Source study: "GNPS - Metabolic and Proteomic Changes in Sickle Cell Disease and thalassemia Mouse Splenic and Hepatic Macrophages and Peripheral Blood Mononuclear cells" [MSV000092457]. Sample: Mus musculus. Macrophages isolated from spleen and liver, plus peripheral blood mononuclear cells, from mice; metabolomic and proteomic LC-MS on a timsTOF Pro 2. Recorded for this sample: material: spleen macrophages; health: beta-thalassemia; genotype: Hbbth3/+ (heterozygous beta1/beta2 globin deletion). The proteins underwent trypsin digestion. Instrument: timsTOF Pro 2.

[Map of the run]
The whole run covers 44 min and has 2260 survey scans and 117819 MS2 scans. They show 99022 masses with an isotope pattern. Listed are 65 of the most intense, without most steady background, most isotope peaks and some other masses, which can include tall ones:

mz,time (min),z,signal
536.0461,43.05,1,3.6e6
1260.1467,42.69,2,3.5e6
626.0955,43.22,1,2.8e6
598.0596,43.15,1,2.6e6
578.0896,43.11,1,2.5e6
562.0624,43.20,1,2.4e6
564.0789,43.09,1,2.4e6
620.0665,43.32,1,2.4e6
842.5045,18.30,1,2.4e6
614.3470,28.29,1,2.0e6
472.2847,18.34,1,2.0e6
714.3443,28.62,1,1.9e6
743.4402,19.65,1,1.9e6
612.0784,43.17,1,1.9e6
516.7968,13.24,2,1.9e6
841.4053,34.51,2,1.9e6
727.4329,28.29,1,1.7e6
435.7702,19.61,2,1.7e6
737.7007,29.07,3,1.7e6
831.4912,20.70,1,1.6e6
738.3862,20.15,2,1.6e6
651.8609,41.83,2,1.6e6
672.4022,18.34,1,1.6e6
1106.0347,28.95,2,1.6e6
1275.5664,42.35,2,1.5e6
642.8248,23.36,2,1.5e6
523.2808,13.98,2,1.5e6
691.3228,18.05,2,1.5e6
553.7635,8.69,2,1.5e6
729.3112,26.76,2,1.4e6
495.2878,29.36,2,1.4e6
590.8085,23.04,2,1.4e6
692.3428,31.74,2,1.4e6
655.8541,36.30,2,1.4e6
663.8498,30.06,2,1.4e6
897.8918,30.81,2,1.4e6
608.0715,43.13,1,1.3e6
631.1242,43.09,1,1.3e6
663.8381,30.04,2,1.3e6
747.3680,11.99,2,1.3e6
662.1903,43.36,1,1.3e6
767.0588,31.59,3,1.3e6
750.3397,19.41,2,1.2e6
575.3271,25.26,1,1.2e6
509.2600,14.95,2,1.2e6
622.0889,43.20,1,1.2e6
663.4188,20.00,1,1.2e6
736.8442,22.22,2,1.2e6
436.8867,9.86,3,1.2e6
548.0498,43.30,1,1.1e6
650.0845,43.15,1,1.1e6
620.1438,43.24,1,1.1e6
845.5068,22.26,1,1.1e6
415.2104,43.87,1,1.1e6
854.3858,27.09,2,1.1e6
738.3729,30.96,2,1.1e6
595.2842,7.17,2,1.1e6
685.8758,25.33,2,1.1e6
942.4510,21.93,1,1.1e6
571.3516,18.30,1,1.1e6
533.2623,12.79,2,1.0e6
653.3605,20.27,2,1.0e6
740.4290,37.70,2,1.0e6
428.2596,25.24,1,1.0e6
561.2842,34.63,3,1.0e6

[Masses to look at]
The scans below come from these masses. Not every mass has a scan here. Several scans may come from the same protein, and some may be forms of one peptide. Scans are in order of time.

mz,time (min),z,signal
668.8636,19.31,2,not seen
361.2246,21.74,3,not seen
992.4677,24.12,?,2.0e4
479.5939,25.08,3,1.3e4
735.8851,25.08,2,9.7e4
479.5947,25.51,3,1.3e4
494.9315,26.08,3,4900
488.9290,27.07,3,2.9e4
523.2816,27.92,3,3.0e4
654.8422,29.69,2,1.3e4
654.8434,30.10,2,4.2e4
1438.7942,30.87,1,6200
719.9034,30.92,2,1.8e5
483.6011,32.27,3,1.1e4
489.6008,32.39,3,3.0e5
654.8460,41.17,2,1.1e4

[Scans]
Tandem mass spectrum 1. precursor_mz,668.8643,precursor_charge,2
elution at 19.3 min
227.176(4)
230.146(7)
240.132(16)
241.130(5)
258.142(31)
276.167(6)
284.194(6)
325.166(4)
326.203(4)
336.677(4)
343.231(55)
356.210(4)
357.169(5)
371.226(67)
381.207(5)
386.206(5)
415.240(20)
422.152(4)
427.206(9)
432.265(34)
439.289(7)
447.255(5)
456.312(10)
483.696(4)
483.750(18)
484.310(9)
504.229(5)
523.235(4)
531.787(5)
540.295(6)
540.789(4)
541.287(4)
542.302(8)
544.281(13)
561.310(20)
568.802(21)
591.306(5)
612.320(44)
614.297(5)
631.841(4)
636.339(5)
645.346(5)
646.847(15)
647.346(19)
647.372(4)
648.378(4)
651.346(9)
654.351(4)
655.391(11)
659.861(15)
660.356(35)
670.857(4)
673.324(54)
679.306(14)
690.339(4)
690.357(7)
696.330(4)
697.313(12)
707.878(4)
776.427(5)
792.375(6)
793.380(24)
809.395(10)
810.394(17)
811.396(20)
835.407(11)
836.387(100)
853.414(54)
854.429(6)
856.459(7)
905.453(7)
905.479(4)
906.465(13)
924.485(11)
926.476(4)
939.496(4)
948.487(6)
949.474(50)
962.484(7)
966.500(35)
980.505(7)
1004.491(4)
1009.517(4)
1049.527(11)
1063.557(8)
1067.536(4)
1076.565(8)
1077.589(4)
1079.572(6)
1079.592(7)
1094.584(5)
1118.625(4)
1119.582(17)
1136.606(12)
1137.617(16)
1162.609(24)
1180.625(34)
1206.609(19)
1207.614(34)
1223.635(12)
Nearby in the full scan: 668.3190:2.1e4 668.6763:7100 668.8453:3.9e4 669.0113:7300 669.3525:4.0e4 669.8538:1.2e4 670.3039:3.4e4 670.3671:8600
Proposed peptide: ISGLIYEETRGV (very strong, 99%)
Protein: Histone H4 (H4c1, P62806)
Identified fragments: {"836.387": "y7-NH3", "371.226": "b4", "853.414": "y7", "673.324": "y6-NH3", "949.474": "y8-NH3", "612.320": "y11^2", "966.500": "y8", "660.356": "prec-NH3^2", "432.265": "y4", "258.142": "b3", "1162.609": "b10", "568.802": "y10^2", "561.310": "y5", "1206.609": "y11-NH3", "483.750": "y8^2", "1119.582": "y10-NH3", "240.132": "b3-H2O", "1137.617": "y10 M+1", "659.861": "prec-H2O^2", "544.281": "y5-NH3", "1136.606": "y10", "1223.635": "y11", "835.407": "y7-H2O", "484.310": "b5", "427.206": "y7^2", "230.146": "a3", "905.453": "b8", "948.487": "y8-H2O", "1079.572": "y9", "540.295": "y9^2", "776.427": "b7", "531.787": "y9-NH3^2", "690.339": "y6", "227.176": "internal-LI", "647.372": "b6"}

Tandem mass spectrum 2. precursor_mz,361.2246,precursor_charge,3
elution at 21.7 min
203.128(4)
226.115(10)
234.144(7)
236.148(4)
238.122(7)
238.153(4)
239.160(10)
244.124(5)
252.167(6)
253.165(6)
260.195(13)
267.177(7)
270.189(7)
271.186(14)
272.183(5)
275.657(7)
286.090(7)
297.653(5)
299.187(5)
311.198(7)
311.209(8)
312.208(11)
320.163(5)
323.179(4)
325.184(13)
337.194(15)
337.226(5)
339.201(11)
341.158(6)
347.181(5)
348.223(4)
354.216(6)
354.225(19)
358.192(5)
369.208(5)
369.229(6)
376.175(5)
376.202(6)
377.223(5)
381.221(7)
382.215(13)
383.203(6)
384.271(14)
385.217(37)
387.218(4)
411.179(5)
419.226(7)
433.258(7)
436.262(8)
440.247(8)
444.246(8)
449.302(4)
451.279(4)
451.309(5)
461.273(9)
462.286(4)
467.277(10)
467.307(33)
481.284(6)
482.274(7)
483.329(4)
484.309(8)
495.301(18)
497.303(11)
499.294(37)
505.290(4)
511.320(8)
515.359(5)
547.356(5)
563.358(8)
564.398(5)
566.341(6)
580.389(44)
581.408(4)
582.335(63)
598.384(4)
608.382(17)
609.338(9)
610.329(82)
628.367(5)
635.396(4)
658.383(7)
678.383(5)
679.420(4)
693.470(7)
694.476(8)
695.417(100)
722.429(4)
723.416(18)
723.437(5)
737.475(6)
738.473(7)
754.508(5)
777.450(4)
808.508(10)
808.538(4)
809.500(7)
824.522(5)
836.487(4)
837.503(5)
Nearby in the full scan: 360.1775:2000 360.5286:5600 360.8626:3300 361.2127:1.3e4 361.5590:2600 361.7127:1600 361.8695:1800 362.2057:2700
Proposed peptide: LLGPNIVDLK (strong, 85%)
Protein: Mesothelin (Msln, Q61468)
Identified fragments: {"495.301": "b5", "608.382": "b6", "260.195": "y2", "358.192": "y3-NH3"}

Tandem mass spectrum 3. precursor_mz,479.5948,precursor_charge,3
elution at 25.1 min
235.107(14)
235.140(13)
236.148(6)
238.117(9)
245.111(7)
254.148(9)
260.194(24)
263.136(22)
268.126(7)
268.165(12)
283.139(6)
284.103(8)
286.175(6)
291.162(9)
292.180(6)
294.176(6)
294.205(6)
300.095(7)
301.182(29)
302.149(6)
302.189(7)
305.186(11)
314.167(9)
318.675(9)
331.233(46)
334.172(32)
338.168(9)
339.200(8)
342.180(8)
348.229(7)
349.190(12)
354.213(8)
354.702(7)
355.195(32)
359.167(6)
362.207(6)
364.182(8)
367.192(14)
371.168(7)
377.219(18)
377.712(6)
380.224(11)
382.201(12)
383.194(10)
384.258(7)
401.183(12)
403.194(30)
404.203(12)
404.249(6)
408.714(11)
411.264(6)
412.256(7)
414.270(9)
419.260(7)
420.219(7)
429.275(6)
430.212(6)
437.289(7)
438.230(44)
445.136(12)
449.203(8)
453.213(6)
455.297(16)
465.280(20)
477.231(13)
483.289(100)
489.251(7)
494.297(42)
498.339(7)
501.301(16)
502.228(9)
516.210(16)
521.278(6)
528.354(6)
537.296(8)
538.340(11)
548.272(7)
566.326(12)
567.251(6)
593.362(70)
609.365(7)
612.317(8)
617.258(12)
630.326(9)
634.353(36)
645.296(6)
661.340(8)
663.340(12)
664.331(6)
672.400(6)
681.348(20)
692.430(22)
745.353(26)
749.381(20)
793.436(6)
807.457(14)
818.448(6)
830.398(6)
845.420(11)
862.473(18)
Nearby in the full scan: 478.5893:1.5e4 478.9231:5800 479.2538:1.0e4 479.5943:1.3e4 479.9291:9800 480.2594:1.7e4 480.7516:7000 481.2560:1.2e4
Proposed peptide: KT[Dehydrated]VTAM[Oxidation]DVVYALK (weak, 50%); alternatively KTVT[Dehydrated]AM[Oxidation]DVVYALK (very weak, 35%)
The fragments leave the site open.
Protein: Histone H4 (H4c1, P62806)
Identified fragments under the best match: {"483.289": "b5", "593.362": "y5", "331.233": "y3", "494.297": "y4", "355.195": "internal-T[Dehydrated]VTA", "334.172": "internal-VYA", "745.353": "b7", "260.194": "y2", "692.430": "y6", "465.280": "b5-H2O", "455.297": "a5", "807.457": "y7", "477.231": "internal-DVVY", "566.326": "b6-CH4SO", "630.326": "b6", "612.317": "b6-H2O", "384.258": "a4", "412.256": "b4", "294.176": "b3-NH3", "362.207": "internal-VVY"}

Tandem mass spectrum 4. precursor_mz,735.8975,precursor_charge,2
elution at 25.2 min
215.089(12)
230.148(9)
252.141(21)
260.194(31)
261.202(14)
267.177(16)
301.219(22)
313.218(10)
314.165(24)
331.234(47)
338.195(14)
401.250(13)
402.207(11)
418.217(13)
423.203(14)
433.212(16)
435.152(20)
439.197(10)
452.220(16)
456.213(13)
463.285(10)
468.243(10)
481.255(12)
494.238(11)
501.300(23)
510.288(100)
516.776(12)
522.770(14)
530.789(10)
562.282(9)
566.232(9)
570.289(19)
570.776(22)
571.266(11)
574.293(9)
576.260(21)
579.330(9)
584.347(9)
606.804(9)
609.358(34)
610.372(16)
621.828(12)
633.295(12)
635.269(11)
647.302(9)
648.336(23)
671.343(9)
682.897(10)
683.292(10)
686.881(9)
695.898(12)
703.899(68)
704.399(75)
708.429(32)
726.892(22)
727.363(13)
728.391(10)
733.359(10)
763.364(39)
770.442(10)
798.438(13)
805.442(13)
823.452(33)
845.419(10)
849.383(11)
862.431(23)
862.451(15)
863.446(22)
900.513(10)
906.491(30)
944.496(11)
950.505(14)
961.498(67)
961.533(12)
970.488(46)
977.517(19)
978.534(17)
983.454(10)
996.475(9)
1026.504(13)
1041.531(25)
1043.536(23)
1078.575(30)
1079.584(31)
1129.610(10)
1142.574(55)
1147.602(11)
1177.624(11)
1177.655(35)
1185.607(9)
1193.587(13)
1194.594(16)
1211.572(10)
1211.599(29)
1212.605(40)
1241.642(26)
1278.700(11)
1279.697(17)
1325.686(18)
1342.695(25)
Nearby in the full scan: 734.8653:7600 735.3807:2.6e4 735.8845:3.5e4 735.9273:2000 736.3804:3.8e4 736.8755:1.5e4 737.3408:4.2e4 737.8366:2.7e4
Proposed peptide: KTVTAM[Dioxidation]DVVYALK (strong, 90%)
Protein: Histone H4 (H4c1, P62806)
Identified fragments: {"1142.574": "y10", "331.234": "y3", "970.488": "y8", "1212.605": "b11 M+1", "260.194": "y2", "1211.599": "b11", "1241.642": "y11", "1041.531": "y9", "1342.695": "y12", "501.300": "b5", "570.776": "b10^2", "726.892": "prec-H2O^2", "301.219": "a3", "1325.686": "y12-NH3", "1194.594": "b11-NH3", "1193.587": "b11-H2O", "230.148": "b2", "647.302": "b6-NH3"}

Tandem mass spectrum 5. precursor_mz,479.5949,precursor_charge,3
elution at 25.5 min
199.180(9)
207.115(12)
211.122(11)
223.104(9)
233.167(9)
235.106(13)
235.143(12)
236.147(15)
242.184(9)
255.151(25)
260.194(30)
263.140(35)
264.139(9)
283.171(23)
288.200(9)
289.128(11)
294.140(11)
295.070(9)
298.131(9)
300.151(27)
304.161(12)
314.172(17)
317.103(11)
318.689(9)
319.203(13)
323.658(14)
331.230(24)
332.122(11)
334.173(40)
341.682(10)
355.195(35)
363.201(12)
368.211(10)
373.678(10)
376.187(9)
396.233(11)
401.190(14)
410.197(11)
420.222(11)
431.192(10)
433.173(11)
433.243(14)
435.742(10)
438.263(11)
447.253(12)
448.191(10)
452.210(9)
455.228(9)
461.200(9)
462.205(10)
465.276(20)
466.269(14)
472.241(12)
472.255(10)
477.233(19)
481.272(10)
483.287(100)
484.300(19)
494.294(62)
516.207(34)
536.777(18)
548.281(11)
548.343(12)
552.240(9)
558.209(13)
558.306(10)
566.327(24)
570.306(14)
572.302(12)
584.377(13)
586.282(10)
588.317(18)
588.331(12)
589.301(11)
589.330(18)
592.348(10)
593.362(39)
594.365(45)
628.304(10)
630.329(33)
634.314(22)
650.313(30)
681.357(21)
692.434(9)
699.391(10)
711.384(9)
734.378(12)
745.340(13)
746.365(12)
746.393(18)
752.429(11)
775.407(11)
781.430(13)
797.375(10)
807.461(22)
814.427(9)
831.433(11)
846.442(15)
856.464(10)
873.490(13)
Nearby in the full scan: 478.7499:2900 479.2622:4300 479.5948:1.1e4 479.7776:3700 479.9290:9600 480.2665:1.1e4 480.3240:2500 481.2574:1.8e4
Proposed peptide: KT[Dehydrated]VTAM[Oxidation]DVVYALK (weak, 45%); alternatively KTVT[Dehydrated]AM[Oxidation]DVVYALK (weak, 40%)
The fragments leave the site open.
Protein: Histone H4 (H4c1, P62806)
Identified fragments under the best match: {"483.287": "b5", "494.294": "y4", "334.173": "internal-VYA", "593.362": "y5", "355.195": "internal-T[Dehydrated]VTA", "630.329": "b6", "260.194": "y2", "566.327": "b6-CH4SO", "331.230": "y3", "807.461": "y7", "681.357": "b7-CH4SO", "465.276": "b5-H2O", "477.233": "internal-DVVY", "314.172": "internal-DVV", "466.269": "b5-NH3", "433.243": "internal-VVYA", "589.301": "b11^2", "433.173": "internal-AM[Oxidation]DV", "472.255": "b9^2", "242.184": "y2-H2O", "692.434": "y6"}

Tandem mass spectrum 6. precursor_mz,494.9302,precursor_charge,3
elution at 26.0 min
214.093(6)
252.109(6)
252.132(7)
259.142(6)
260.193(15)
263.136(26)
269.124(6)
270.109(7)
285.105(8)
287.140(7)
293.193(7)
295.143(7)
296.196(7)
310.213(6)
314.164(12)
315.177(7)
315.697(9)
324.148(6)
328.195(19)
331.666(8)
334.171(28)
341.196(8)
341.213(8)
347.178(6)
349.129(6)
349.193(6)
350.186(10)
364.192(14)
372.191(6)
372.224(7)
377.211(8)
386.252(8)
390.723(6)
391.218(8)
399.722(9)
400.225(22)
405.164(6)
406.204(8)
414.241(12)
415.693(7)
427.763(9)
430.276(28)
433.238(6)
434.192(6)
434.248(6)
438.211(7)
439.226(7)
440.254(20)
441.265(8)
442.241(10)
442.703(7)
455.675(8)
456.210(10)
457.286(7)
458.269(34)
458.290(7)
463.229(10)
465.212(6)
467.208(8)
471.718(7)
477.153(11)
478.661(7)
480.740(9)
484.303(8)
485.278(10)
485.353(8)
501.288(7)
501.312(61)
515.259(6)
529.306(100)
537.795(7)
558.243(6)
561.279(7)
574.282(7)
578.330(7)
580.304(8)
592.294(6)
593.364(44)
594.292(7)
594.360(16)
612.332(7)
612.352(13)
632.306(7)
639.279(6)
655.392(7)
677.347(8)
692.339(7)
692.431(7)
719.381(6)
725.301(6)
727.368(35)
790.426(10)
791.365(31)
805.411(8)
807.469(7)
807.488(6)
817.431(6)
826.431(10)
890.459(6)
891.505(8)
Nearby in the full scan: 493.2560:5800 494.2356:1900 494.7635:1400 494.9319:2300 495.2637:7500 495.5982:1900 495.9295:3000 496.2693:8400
Proposed peptide: [Formyl]-KTVTAM[Oxidation]DVVYALK (strong, 85%)
Protein: Histone H4 (H4c1, P62806)
Identified fragments: {"529.306": "b5", "593.364": "y5", "727.368": "b7-CH4SO", "458.269": "b4", "791.365": "b7", "440.254": "b4-H2O", "260.193": "y2", "790.426": "y7-NH3", "826.431": "b8-CH4SO", "692.431": "y6", "807.469": "y7"}

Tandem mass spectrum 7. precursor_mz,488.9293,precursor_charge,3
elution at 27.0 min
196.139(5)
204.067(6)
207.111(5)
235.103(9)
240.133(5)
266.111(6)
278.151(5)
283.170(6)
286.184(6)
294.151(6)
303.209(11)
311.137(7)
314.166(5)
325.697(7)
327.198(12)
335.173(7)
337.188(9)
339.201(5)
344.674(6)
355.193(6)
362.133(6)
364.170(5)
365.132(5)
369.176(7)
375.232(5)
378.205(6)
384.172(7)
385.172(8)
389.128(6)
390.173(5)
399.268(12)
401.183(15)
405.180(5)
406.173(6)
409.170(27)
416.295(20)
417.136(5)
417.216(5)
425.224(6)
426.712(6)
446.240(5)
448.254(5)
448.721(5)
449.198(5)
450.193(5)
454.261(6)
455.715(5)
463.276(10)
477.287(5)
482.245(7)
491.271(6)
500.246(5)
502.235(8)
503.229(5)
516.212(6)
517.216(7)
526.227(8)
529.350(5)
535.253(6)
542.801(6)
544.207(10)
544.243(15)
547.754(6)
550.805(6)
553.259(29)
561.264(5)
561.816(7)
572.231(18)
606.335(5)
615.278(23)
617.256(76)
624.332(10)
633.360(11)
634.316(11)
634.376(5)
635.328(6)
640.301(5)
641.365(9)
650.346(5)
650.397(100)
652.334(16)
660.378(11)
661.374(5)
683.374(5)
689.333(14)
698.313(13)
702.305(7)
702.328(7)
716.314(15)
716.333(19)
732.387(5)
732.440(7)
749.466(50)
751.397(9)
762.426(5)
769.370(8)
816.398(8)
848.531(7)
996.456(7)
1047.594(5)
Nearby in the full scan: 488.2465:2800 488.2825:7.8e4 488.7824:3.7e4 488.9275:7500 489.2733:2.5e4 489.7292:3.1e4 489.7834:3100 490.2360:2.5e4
Proposed peptide: T[Dehydrated]VTAM[Oxidation]DVVYALKR (very weak, 35%); alternatively TVT[Dehydrated]AM[Oxidation]DVVYALKR (very weak, 35%); alternatively TVTAM[Oxidation]D[Dehydrated]VVYALKR (very weak, 15%)
The fragments leave the site open.
Protein: Histone H4 (H4c1, P62806)
Identified fragments under the best match: {"650.397": "y5", "617.256": "b6", "749.466": "y6", "553.259": "b6-CH4SO", "416.295": "y3", "716.333": "b7", "698.313": "b7-H2O", "327.198": "a4", "399.268": "y3-NH3", "303.209": "y2", "633.360": "y5-NH3", "337.188": "b4-H2O", "751.397": "b8-CH4SO", "502.235": "b5", "732.440": "y6-NH3", "325.697": "y5^2", "848.531": "y7", "355.193": "b4", "362.133": "internal-M[Oxidation]DV", "286.184": "y2-NH3", "375.232": "y6^2"}

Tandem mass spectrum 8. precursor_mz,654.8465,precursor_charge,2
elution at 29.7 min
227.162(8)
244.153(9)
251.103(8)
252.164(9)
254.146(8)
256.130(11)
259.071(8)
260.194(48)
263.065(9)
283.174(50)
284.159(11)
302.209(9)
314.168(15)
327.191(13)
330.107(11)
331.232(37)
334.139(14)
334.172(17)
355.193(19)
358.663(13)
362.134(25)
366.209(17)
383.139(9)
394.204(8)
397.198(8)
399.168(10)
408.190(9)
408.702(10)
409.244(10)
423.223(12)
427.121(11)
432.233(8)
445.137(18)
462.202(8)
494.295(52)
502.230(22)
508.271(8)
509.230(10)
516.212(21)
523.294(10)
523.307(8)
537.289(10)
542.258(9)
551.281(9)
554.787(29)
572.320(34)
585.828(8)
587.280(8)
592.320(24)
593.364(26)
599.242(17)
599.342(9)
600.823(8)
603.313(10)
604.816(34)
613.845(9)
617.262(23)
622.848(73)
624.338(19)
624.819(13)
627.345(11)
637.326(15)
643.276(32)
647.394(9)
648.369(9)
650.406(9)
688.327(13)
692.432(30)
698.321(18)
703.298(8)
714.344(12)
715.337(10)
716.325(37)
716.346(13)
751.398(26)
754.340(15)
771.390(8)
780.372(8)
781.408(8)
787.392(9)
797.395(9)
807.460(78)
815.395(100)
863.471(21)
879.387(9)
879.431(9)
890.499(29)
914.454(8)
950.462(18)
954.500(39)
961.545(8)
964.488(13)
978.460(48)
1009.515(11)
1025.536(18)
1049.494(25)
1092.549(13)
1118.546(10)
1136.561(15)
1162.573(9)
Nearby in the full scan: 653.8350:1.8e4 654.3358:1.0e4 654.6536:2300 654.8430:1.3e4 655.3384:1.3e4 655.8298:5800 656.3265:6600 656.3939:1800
Relative to scan 6, the neutral mass is about 174.09 Da lighter. Shared peaks include scan 6's y2, y5, y6 and y7. Shifted by that mass: scan 6's b7 to 617.262 (b6 here).
Proposed peptide: TVT[Dehydrated]AM[Oxidation]DVVYALK (moderate, 80%); alternatively T[Dehydrated]VTAM[Oxidation]DVVYALK (very weak, 10%)
The fragments leave the site open.
Protein: Histone H4 (H4c1, P62806)
Identified fragments under the best match: {"815.395": "b8", "807.460": "y7", "622.848": "prec-CH4SO^2", "494.295": "y4", "978.460": "b9", "260.194": "y2", "954.500": "y8", "716.325": "b7", "331.232": "y3", "692.432": "y6", "554.787": "y10^2", "890.499": "y8-CH4SO", "593.364": "y5", "751.398": "b8-CH4SO", "1049.494": "b10", "617.262": "b6", "502.230": "b5", "355.193": "b4", "698.321": "b7-H2O", "950.462": "a9", "1025.536": "y9", "334.172": "internal-VYA", "599.242": "b6-H2O", "314.168": "internal-DVV", "688.327": "a7", "284.159": "b3", "1162.573": "b11", "797.395": "b8-H2O", "914.454": "b9-CH4SO"}

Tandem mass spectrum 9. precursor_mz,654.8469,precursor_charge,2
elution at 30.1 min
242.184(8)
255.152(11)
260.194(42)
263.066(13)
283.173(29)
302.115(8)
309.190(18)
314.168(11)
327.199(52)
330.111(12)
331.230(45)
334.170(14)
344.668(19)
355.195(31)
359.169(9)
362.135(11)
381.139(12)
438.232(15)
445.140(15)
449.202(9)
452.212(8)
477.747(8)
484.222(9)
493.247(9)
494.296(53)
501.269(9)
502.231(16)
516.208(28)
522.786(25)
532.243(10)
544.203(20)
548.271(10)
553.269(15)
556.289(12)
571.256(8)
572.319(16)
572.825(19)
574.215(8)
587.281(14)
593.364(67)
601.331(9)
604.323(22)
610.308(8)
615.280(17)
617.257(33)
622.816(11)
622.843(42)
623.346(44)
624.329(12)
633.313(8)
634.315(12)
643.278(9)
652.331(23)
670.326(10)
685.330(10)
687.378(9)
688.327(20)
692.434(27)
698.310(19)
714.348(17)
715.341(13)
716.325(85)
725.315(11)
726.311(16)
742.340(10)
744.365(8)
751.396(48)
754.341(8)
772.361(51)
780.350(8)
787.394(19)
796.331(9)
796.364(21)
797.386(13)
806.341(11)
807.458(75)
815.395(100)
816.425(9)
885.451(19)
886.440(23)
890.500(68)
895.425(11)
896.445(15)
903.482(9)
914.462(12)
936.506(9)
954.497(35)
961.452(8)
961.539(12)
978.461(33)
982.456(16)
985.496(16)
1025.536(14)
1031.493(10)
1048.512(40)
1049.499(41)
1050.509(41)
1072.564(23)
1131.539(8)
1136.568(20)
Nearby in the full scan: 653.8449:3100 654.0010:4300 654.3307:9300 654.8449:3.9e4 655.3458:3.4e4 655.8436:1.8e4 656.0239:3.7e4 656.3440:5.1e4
Relative to scan 6, this peptide measures about 174.09 Da lighter. Recurring here: scan 6's y2, y5, y6 and y7.
Proposed peptide: TVT[Dehydrated]AM[Oxidation]DVVYALK (moderate, 65%); alternatively T[Dehydrated]VTAM[Oxidation]DVVYALK (very weak, 25%)
The fragments leave the site open.
Protein: Histone H4 (H4c1, P62806)
Identified fragments under the best match: {"815.395": "b8", "716.325": "b7", "807.458": "y7", "890.500": "y8-CH4SO", "593.364": "y5", "494.296": "y4", "751.396": "b8-CH4SO", "331.230": "y3", "623.346": "prec-CH4SO^2 M+1", "622.843": "prec-CH4SO^2", "260.194": "y2", "1050.509": "b10 M+1", "1049.499": "b10", "954.497": "y8", "978.461": "b9", "617.257": "b6", "355.195": "b4", "692.434": "y6", "652.331": "b7-CH4SO", "604.323": "y11^2", "688.327": "a7", "572.825": "y11-CH4SO^2 M+1", "698.310": "b7-H2O", "787.394": "a8", "502.231": "b5", "985.496": "b10-CH4SO", "572.319": "y11-CH4SO^2", "438.232": "b5-CH4SO", "1025.536": "y9", "797.386": "b8-H2O", "961.539": "y9-CH4SO", "914.462": "b9-CH4SO", "314.168": "internal-DVV", "362.135": "internal-M[Oxidation]DV", "1031.493": "b10-H2O", "484.222": "b5-H2O", "477.747": "y8^2", "302.115": "internal-T[Dehydrated]AM[Oxidation]", "242.184": "y2-H2O"}

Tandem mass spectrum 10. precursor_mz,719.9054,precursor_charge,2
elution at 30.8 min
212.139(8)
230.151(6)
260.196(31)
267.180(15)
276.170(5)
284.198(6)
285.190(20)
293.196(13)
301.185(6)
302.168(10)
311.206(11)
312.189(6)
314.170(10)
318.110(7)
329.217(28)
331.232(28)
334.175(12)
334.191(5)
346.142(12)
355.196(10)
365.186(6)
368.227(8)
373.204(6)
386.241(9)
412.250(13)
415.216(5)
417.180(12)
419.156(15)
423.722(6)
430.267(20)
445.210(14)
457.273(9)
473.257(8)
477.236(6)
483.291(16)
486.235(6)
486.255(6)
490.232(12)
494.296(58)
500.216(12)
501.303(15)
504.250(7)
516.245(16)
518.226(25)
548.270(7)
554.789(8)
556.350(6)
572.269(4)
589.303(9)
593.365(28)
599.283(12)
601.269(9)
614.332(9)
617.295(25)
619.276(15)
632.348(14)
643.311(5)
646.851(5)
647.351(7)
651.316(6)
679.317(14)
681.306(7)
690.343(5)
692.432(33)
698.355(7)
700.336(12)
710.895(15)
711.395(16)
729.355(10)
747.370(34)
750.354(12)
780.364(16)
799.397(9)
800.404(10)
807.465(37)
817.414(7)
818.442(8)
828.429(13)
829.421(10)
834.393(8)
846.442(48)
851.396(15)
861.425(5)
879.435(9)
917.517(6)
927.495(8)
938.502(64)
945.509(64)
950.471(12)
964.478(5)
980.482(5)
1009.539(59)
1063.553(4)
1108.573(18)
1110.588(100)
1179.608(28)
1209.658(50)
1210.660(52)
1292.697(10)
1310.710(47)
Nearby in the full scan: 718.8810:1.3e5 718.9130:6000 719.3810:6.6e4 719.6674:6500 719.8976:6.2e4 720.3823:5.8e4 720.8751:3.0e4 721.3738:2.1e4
Relative to scan 4, this peptide measures about 31.98 Da lighter. Recurring here: that scan's b2, b5, y2 and y3. Moved by the same mass, divided by the ion's charge: scan 4's b10^2 to 554.789, b11 to 1179.608, y8 to 938.502, y9 to 1009.539, y10 to 1110.588.
Proposed peptide: KTVTAMDVVYALK (very strong, 99%)
Protein: Histone H4 (H4c1, P62806)
Identified fragments: {"1110.588": "y10", "938.502": "y8", "945.509": "b9", "1009.539": "y9", "494.296": "y4", "1210.660": "y11 M+1", "1209.658": "y11", "846.442": "b8", "1310.710": "y12", "807.465": "y7", "747.370": "b7", "692.432": "y6", "260.196": "y2", "593.365": "y5", "331.232": "y3", "329.217": "b3", "1179.608": "b11", "430.267": "b4", "1108.573": "b10", "483.291": "b5-H2O", "711.395": "prec-NH3^2", "501.303": "b5", "710.895": "prec-H2O^2", "632.348": "b6", "445.210": "internal-MDVV", "828.429": "b8-H2O", "412.250": "b4-H2O", "346.142": "internal-MDV", "334.175": "internal-VYA", "417.180": "internal-AMDV", "311.206": "b3-H2O", "1292.697": "b12", "729.355": "b7-H2O", "829.421": "b8-NH3", "314.170": "internal-DVV", "614.332": "b6-H2O", "554.789": "b10^2", "473.257": "b9^2", "927.495": "b9-H2O", "818.442": "a8", "212.139": "b2-H2O", "318.110": "internal-AMD", "647.351": "y12-NH3^2", "477.236": "internal-DVVY", "423.722": "b8^2", "230.151": "b2", "365.186": "b7-H2O^2", "312.189": "b3-NH3", "917.517": "a9", "415.216": "b8-NH3^2", "646.851": "b12^2"}

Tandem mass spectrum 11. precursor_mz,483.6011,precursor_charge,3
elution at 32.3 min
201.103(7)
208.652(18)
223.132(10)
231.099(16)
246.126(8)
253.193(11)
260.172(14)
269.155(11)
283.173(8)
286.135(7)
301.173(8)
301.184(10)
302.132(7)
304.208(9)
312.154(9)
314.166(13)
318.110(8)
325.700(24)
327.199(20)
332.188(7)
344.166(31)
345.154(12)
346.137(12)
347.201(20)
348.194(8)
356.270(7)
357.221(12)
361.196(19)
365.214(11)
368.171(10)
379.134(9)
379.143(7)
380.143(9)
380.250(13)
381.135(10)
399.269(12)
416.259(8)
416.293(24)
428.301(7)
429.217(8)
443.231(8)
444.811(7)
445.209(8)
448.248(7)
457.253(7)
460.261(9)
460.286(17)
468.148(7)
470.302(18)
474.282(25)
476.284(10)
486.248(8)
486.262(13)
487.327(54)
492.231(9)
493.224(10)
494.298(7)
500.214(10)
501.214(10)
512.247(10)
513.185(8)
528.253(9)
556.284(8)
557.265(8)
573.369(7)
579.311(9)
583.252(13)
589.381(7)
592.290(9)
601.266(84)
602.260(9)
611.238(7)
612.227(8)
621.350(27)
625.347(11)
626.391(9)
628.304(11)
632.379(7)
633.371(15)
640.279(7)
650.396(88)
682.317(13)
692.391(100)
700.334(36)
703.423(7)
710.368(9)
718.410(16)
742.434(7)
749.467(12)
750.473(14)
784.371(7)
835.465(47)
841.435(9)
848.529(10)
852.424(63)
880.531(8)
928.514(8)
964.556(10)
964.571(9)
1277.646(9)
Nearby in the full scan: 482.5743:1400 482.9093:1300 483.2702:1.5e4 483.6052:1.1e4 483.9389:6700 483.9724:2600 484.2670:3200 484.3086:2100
Proposed peptide: TVTAMD[Dehydrated]VVYALKR (very weak, 15%); alternatively T[Dehydrated]VTAMDVVYALKR (very weak, 10%); alternatively TVT[Dehydrated]AMDVVYALKR (very weak, 10%)
The fragments leave the site open.
Protein: Histone H4 (H4c1, P62806), if the peptide is right
Identified fragments under the best match: {"650.396": "y5", "601.266": "b6", "487.327": "y4", "700.334": "b7", "416.293": "y3", "325.700": "y5^2", "208.652": "y3^2", "470.302": "y4-NH3", "633.371": "y5-NH3", "583.252": "b6-H2O", "682.317": "b7-H2O", "399.269": "y3-NH3", "749.467": "y6", "476.284": "internal-YALK", "848.529": "y7", "928.514": "y8-NH3", "416.259": "y7-NH3^2"}

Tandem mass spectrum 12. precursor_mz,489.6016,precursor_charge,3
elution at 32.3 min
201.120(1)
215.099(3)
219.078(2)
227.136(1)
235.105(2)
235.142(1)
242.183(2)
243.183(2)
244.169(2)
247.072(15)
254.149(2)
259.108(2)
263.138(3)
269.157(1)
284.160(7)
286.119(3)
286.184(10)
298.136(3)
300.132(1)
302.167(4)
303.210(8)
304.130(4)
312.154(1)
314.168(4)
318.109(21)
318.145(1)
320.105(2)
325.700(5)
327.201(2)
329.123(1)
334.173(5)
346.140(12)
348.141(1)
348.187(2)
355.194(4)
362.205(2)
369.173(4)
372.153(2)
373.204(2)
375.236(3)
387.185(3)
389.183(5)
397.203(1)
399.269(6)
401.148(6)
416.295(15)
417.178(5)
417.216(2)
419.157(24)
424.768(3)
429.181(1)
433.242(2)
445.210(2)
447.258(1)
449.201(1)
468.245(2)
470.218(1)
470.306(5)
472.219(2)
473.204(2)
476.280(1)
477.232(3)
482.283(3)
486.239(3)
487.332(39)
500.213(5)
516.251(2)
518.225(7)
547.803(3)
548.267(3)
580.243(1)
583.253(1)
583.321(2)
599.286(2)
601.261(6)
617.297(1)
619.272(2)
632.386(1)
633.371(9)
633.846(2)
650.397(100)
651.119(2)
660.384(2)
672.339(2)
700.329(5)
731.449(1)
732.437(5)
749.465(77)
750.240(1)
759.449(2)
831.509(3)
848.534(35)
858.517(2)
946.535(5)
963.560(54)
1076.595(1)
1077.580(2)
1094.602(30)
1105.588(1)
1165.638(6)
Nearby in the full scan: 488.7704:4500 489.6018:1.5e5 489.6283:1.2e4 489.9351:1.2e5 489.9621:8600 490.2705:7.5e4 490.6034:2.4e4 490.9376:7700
Proposed peptide: TVTAMDVVYALKR (very strong, 99%)
Protein: Histone H4 (H4c1, P62806)
Identified fragments: {"650.397": "y5", "749.465": "y6", "963.560": "y8", "487.332": "y4", "848.534": "y7", "1094.602": "y9", "419.157": "internal-TAMD", "318.109": "internal-AMD", "416.295": "y3", "247.072": "internal-MD", "346.140": "internal-MDV", "286.184": "y2-NH3", "633.371": "y5-NH3", "303.210": "y2", "284.160": "b3-H2O", "601.261": "b6-H2O", "399.269": "y3-NH3", "1165.638": "y10", "334.173": "internal-VYA", "700.329": "b7-H2O", "946.535": "y8-NH3", "732.437": "y6-NH3", "470.306": "y4-NH3", "325.700": "y5^2", "417.178": "internal-AMDV", "314.168": "internal-DVV", "355.194": "b4-H2O", "302.167": "b3", "304.130": "internal-TAM", "831.509": "y7-NH3", "477.232": "internal-DVVY", "486.239": "b5-H2O", "482.283": "y8^2", "286.119": "internal-TAM-H2O", "424.768": "y7^2", "547.803": "y9^2", "375.236": "y6^2", "263.138": "internal-VY", "445.210": "internal-MDVV", "219.078": "internal-MD-CO", "1077.580": "y9-NH3", "433.242": "internal-VVYA", "348.187": "internal-YAL", "633.846": "y11^2", "373.204": "b4", "242.183": "internal-LK", "362.205": "internal-VVY", "235.105": "internal-YA", "619.272": "b6", "244.169": "y4^2", "583.321": "y10^2", "235.142": "internal-VY-CO", "1076.595": "y9-H2O", "447.258": "internal-VYAL", "201.120": "b2"}

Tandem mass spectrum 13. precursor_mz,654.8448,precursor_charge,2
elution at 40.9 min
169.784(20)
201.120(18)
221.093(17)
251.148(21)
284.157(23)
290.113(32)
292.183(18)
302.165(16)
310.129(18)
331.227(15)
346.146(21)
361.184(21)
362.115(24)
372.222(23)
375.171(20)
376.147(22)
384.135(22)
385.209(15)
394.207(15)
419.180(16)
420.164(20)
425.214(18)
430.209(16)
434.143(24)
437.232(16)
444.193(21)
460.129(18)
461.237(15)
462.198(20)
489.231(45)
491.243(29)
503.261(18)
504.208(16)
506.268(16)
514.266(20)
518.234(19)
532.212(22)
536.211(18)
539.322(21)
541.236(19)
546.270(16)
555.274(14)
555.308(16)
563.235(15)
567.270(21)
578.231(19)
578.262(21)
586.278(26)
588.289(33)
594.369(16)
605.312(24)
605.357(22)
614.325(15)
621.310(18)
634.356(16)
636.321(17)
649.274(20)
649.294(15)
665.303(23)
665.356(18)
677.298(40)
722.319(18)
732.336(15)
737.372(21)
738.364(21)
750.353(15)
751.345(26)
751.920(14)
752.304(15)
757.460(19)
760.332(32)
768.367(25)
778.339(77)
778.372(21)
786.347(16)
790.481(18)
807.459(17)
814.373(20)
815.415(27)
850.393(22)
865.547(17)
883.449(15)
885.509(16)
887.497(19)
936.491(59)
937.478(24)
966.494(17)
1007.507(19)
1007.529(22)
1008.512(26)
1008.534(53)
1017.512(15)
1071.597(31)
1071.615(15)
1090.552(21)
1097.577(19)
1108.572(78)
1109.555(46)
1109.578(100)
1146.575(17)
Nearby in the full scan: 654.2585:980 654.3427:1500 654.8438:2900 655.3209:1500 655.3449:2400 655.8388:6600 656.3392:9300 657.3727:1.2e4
Proposed peptide: unidentified

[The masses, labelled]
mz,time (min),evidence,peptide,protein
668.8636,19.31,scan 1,ISGLIYEETRGV,H4c1
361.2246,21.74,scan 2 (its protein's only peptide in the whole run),LLGPNIVDLK,Msln (rests on one peptide)
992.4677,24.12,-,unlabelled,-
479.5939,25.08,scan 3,KT[Dehydrated]VTAM[Oxidation]DVVYALK (site uncertain),H4c1
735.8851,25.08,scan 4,KTVTAM[Dioxidation]DVVYALK,H4c1
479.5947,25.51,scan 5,KT[Dehydrated]VTAM[Oxidation]DVVYALK (site uncertain),H4c1
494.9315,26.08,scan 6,[Formyl]-KTVTAM[Oxidation]DVVYALK,H4c1
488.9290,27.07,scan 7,T[Dehydrated]VTAM[Oxidation]DVVYALKR (site uncertain),H4c1
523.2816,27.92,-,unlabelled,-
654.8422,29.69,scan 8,TVT[Dehydrated]AM[Oxidation]DVVYALK (site uncertain),H4c1
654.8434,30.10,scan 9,TVT[Dehydrated]AM[Oxidation]DVVYALK (site uncertain),H4c1
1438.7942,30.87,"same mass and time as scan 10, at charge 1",KTVTAMDVVYALK,H4c1
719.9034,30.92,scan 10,KTVTAMDVVYALK,H4c1
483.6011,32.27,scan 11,TVTAMD[Dehydrated]VVYALKR (only a guess),"H4c1, if the peptide is right"
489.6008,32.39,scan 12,TVTAMDVVYALKR,H4c1
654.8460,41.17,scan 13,unlabelled,-

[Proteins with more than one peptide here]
- Scans 1, 3, 4, 5, 6, 7, 8, 9, 10 and 12: 4 peptides of Histone H4 (H4c1, P62806). These scans cover residues 47-58 and 80-93 of its 103 residues. Scan 11 may belong here too.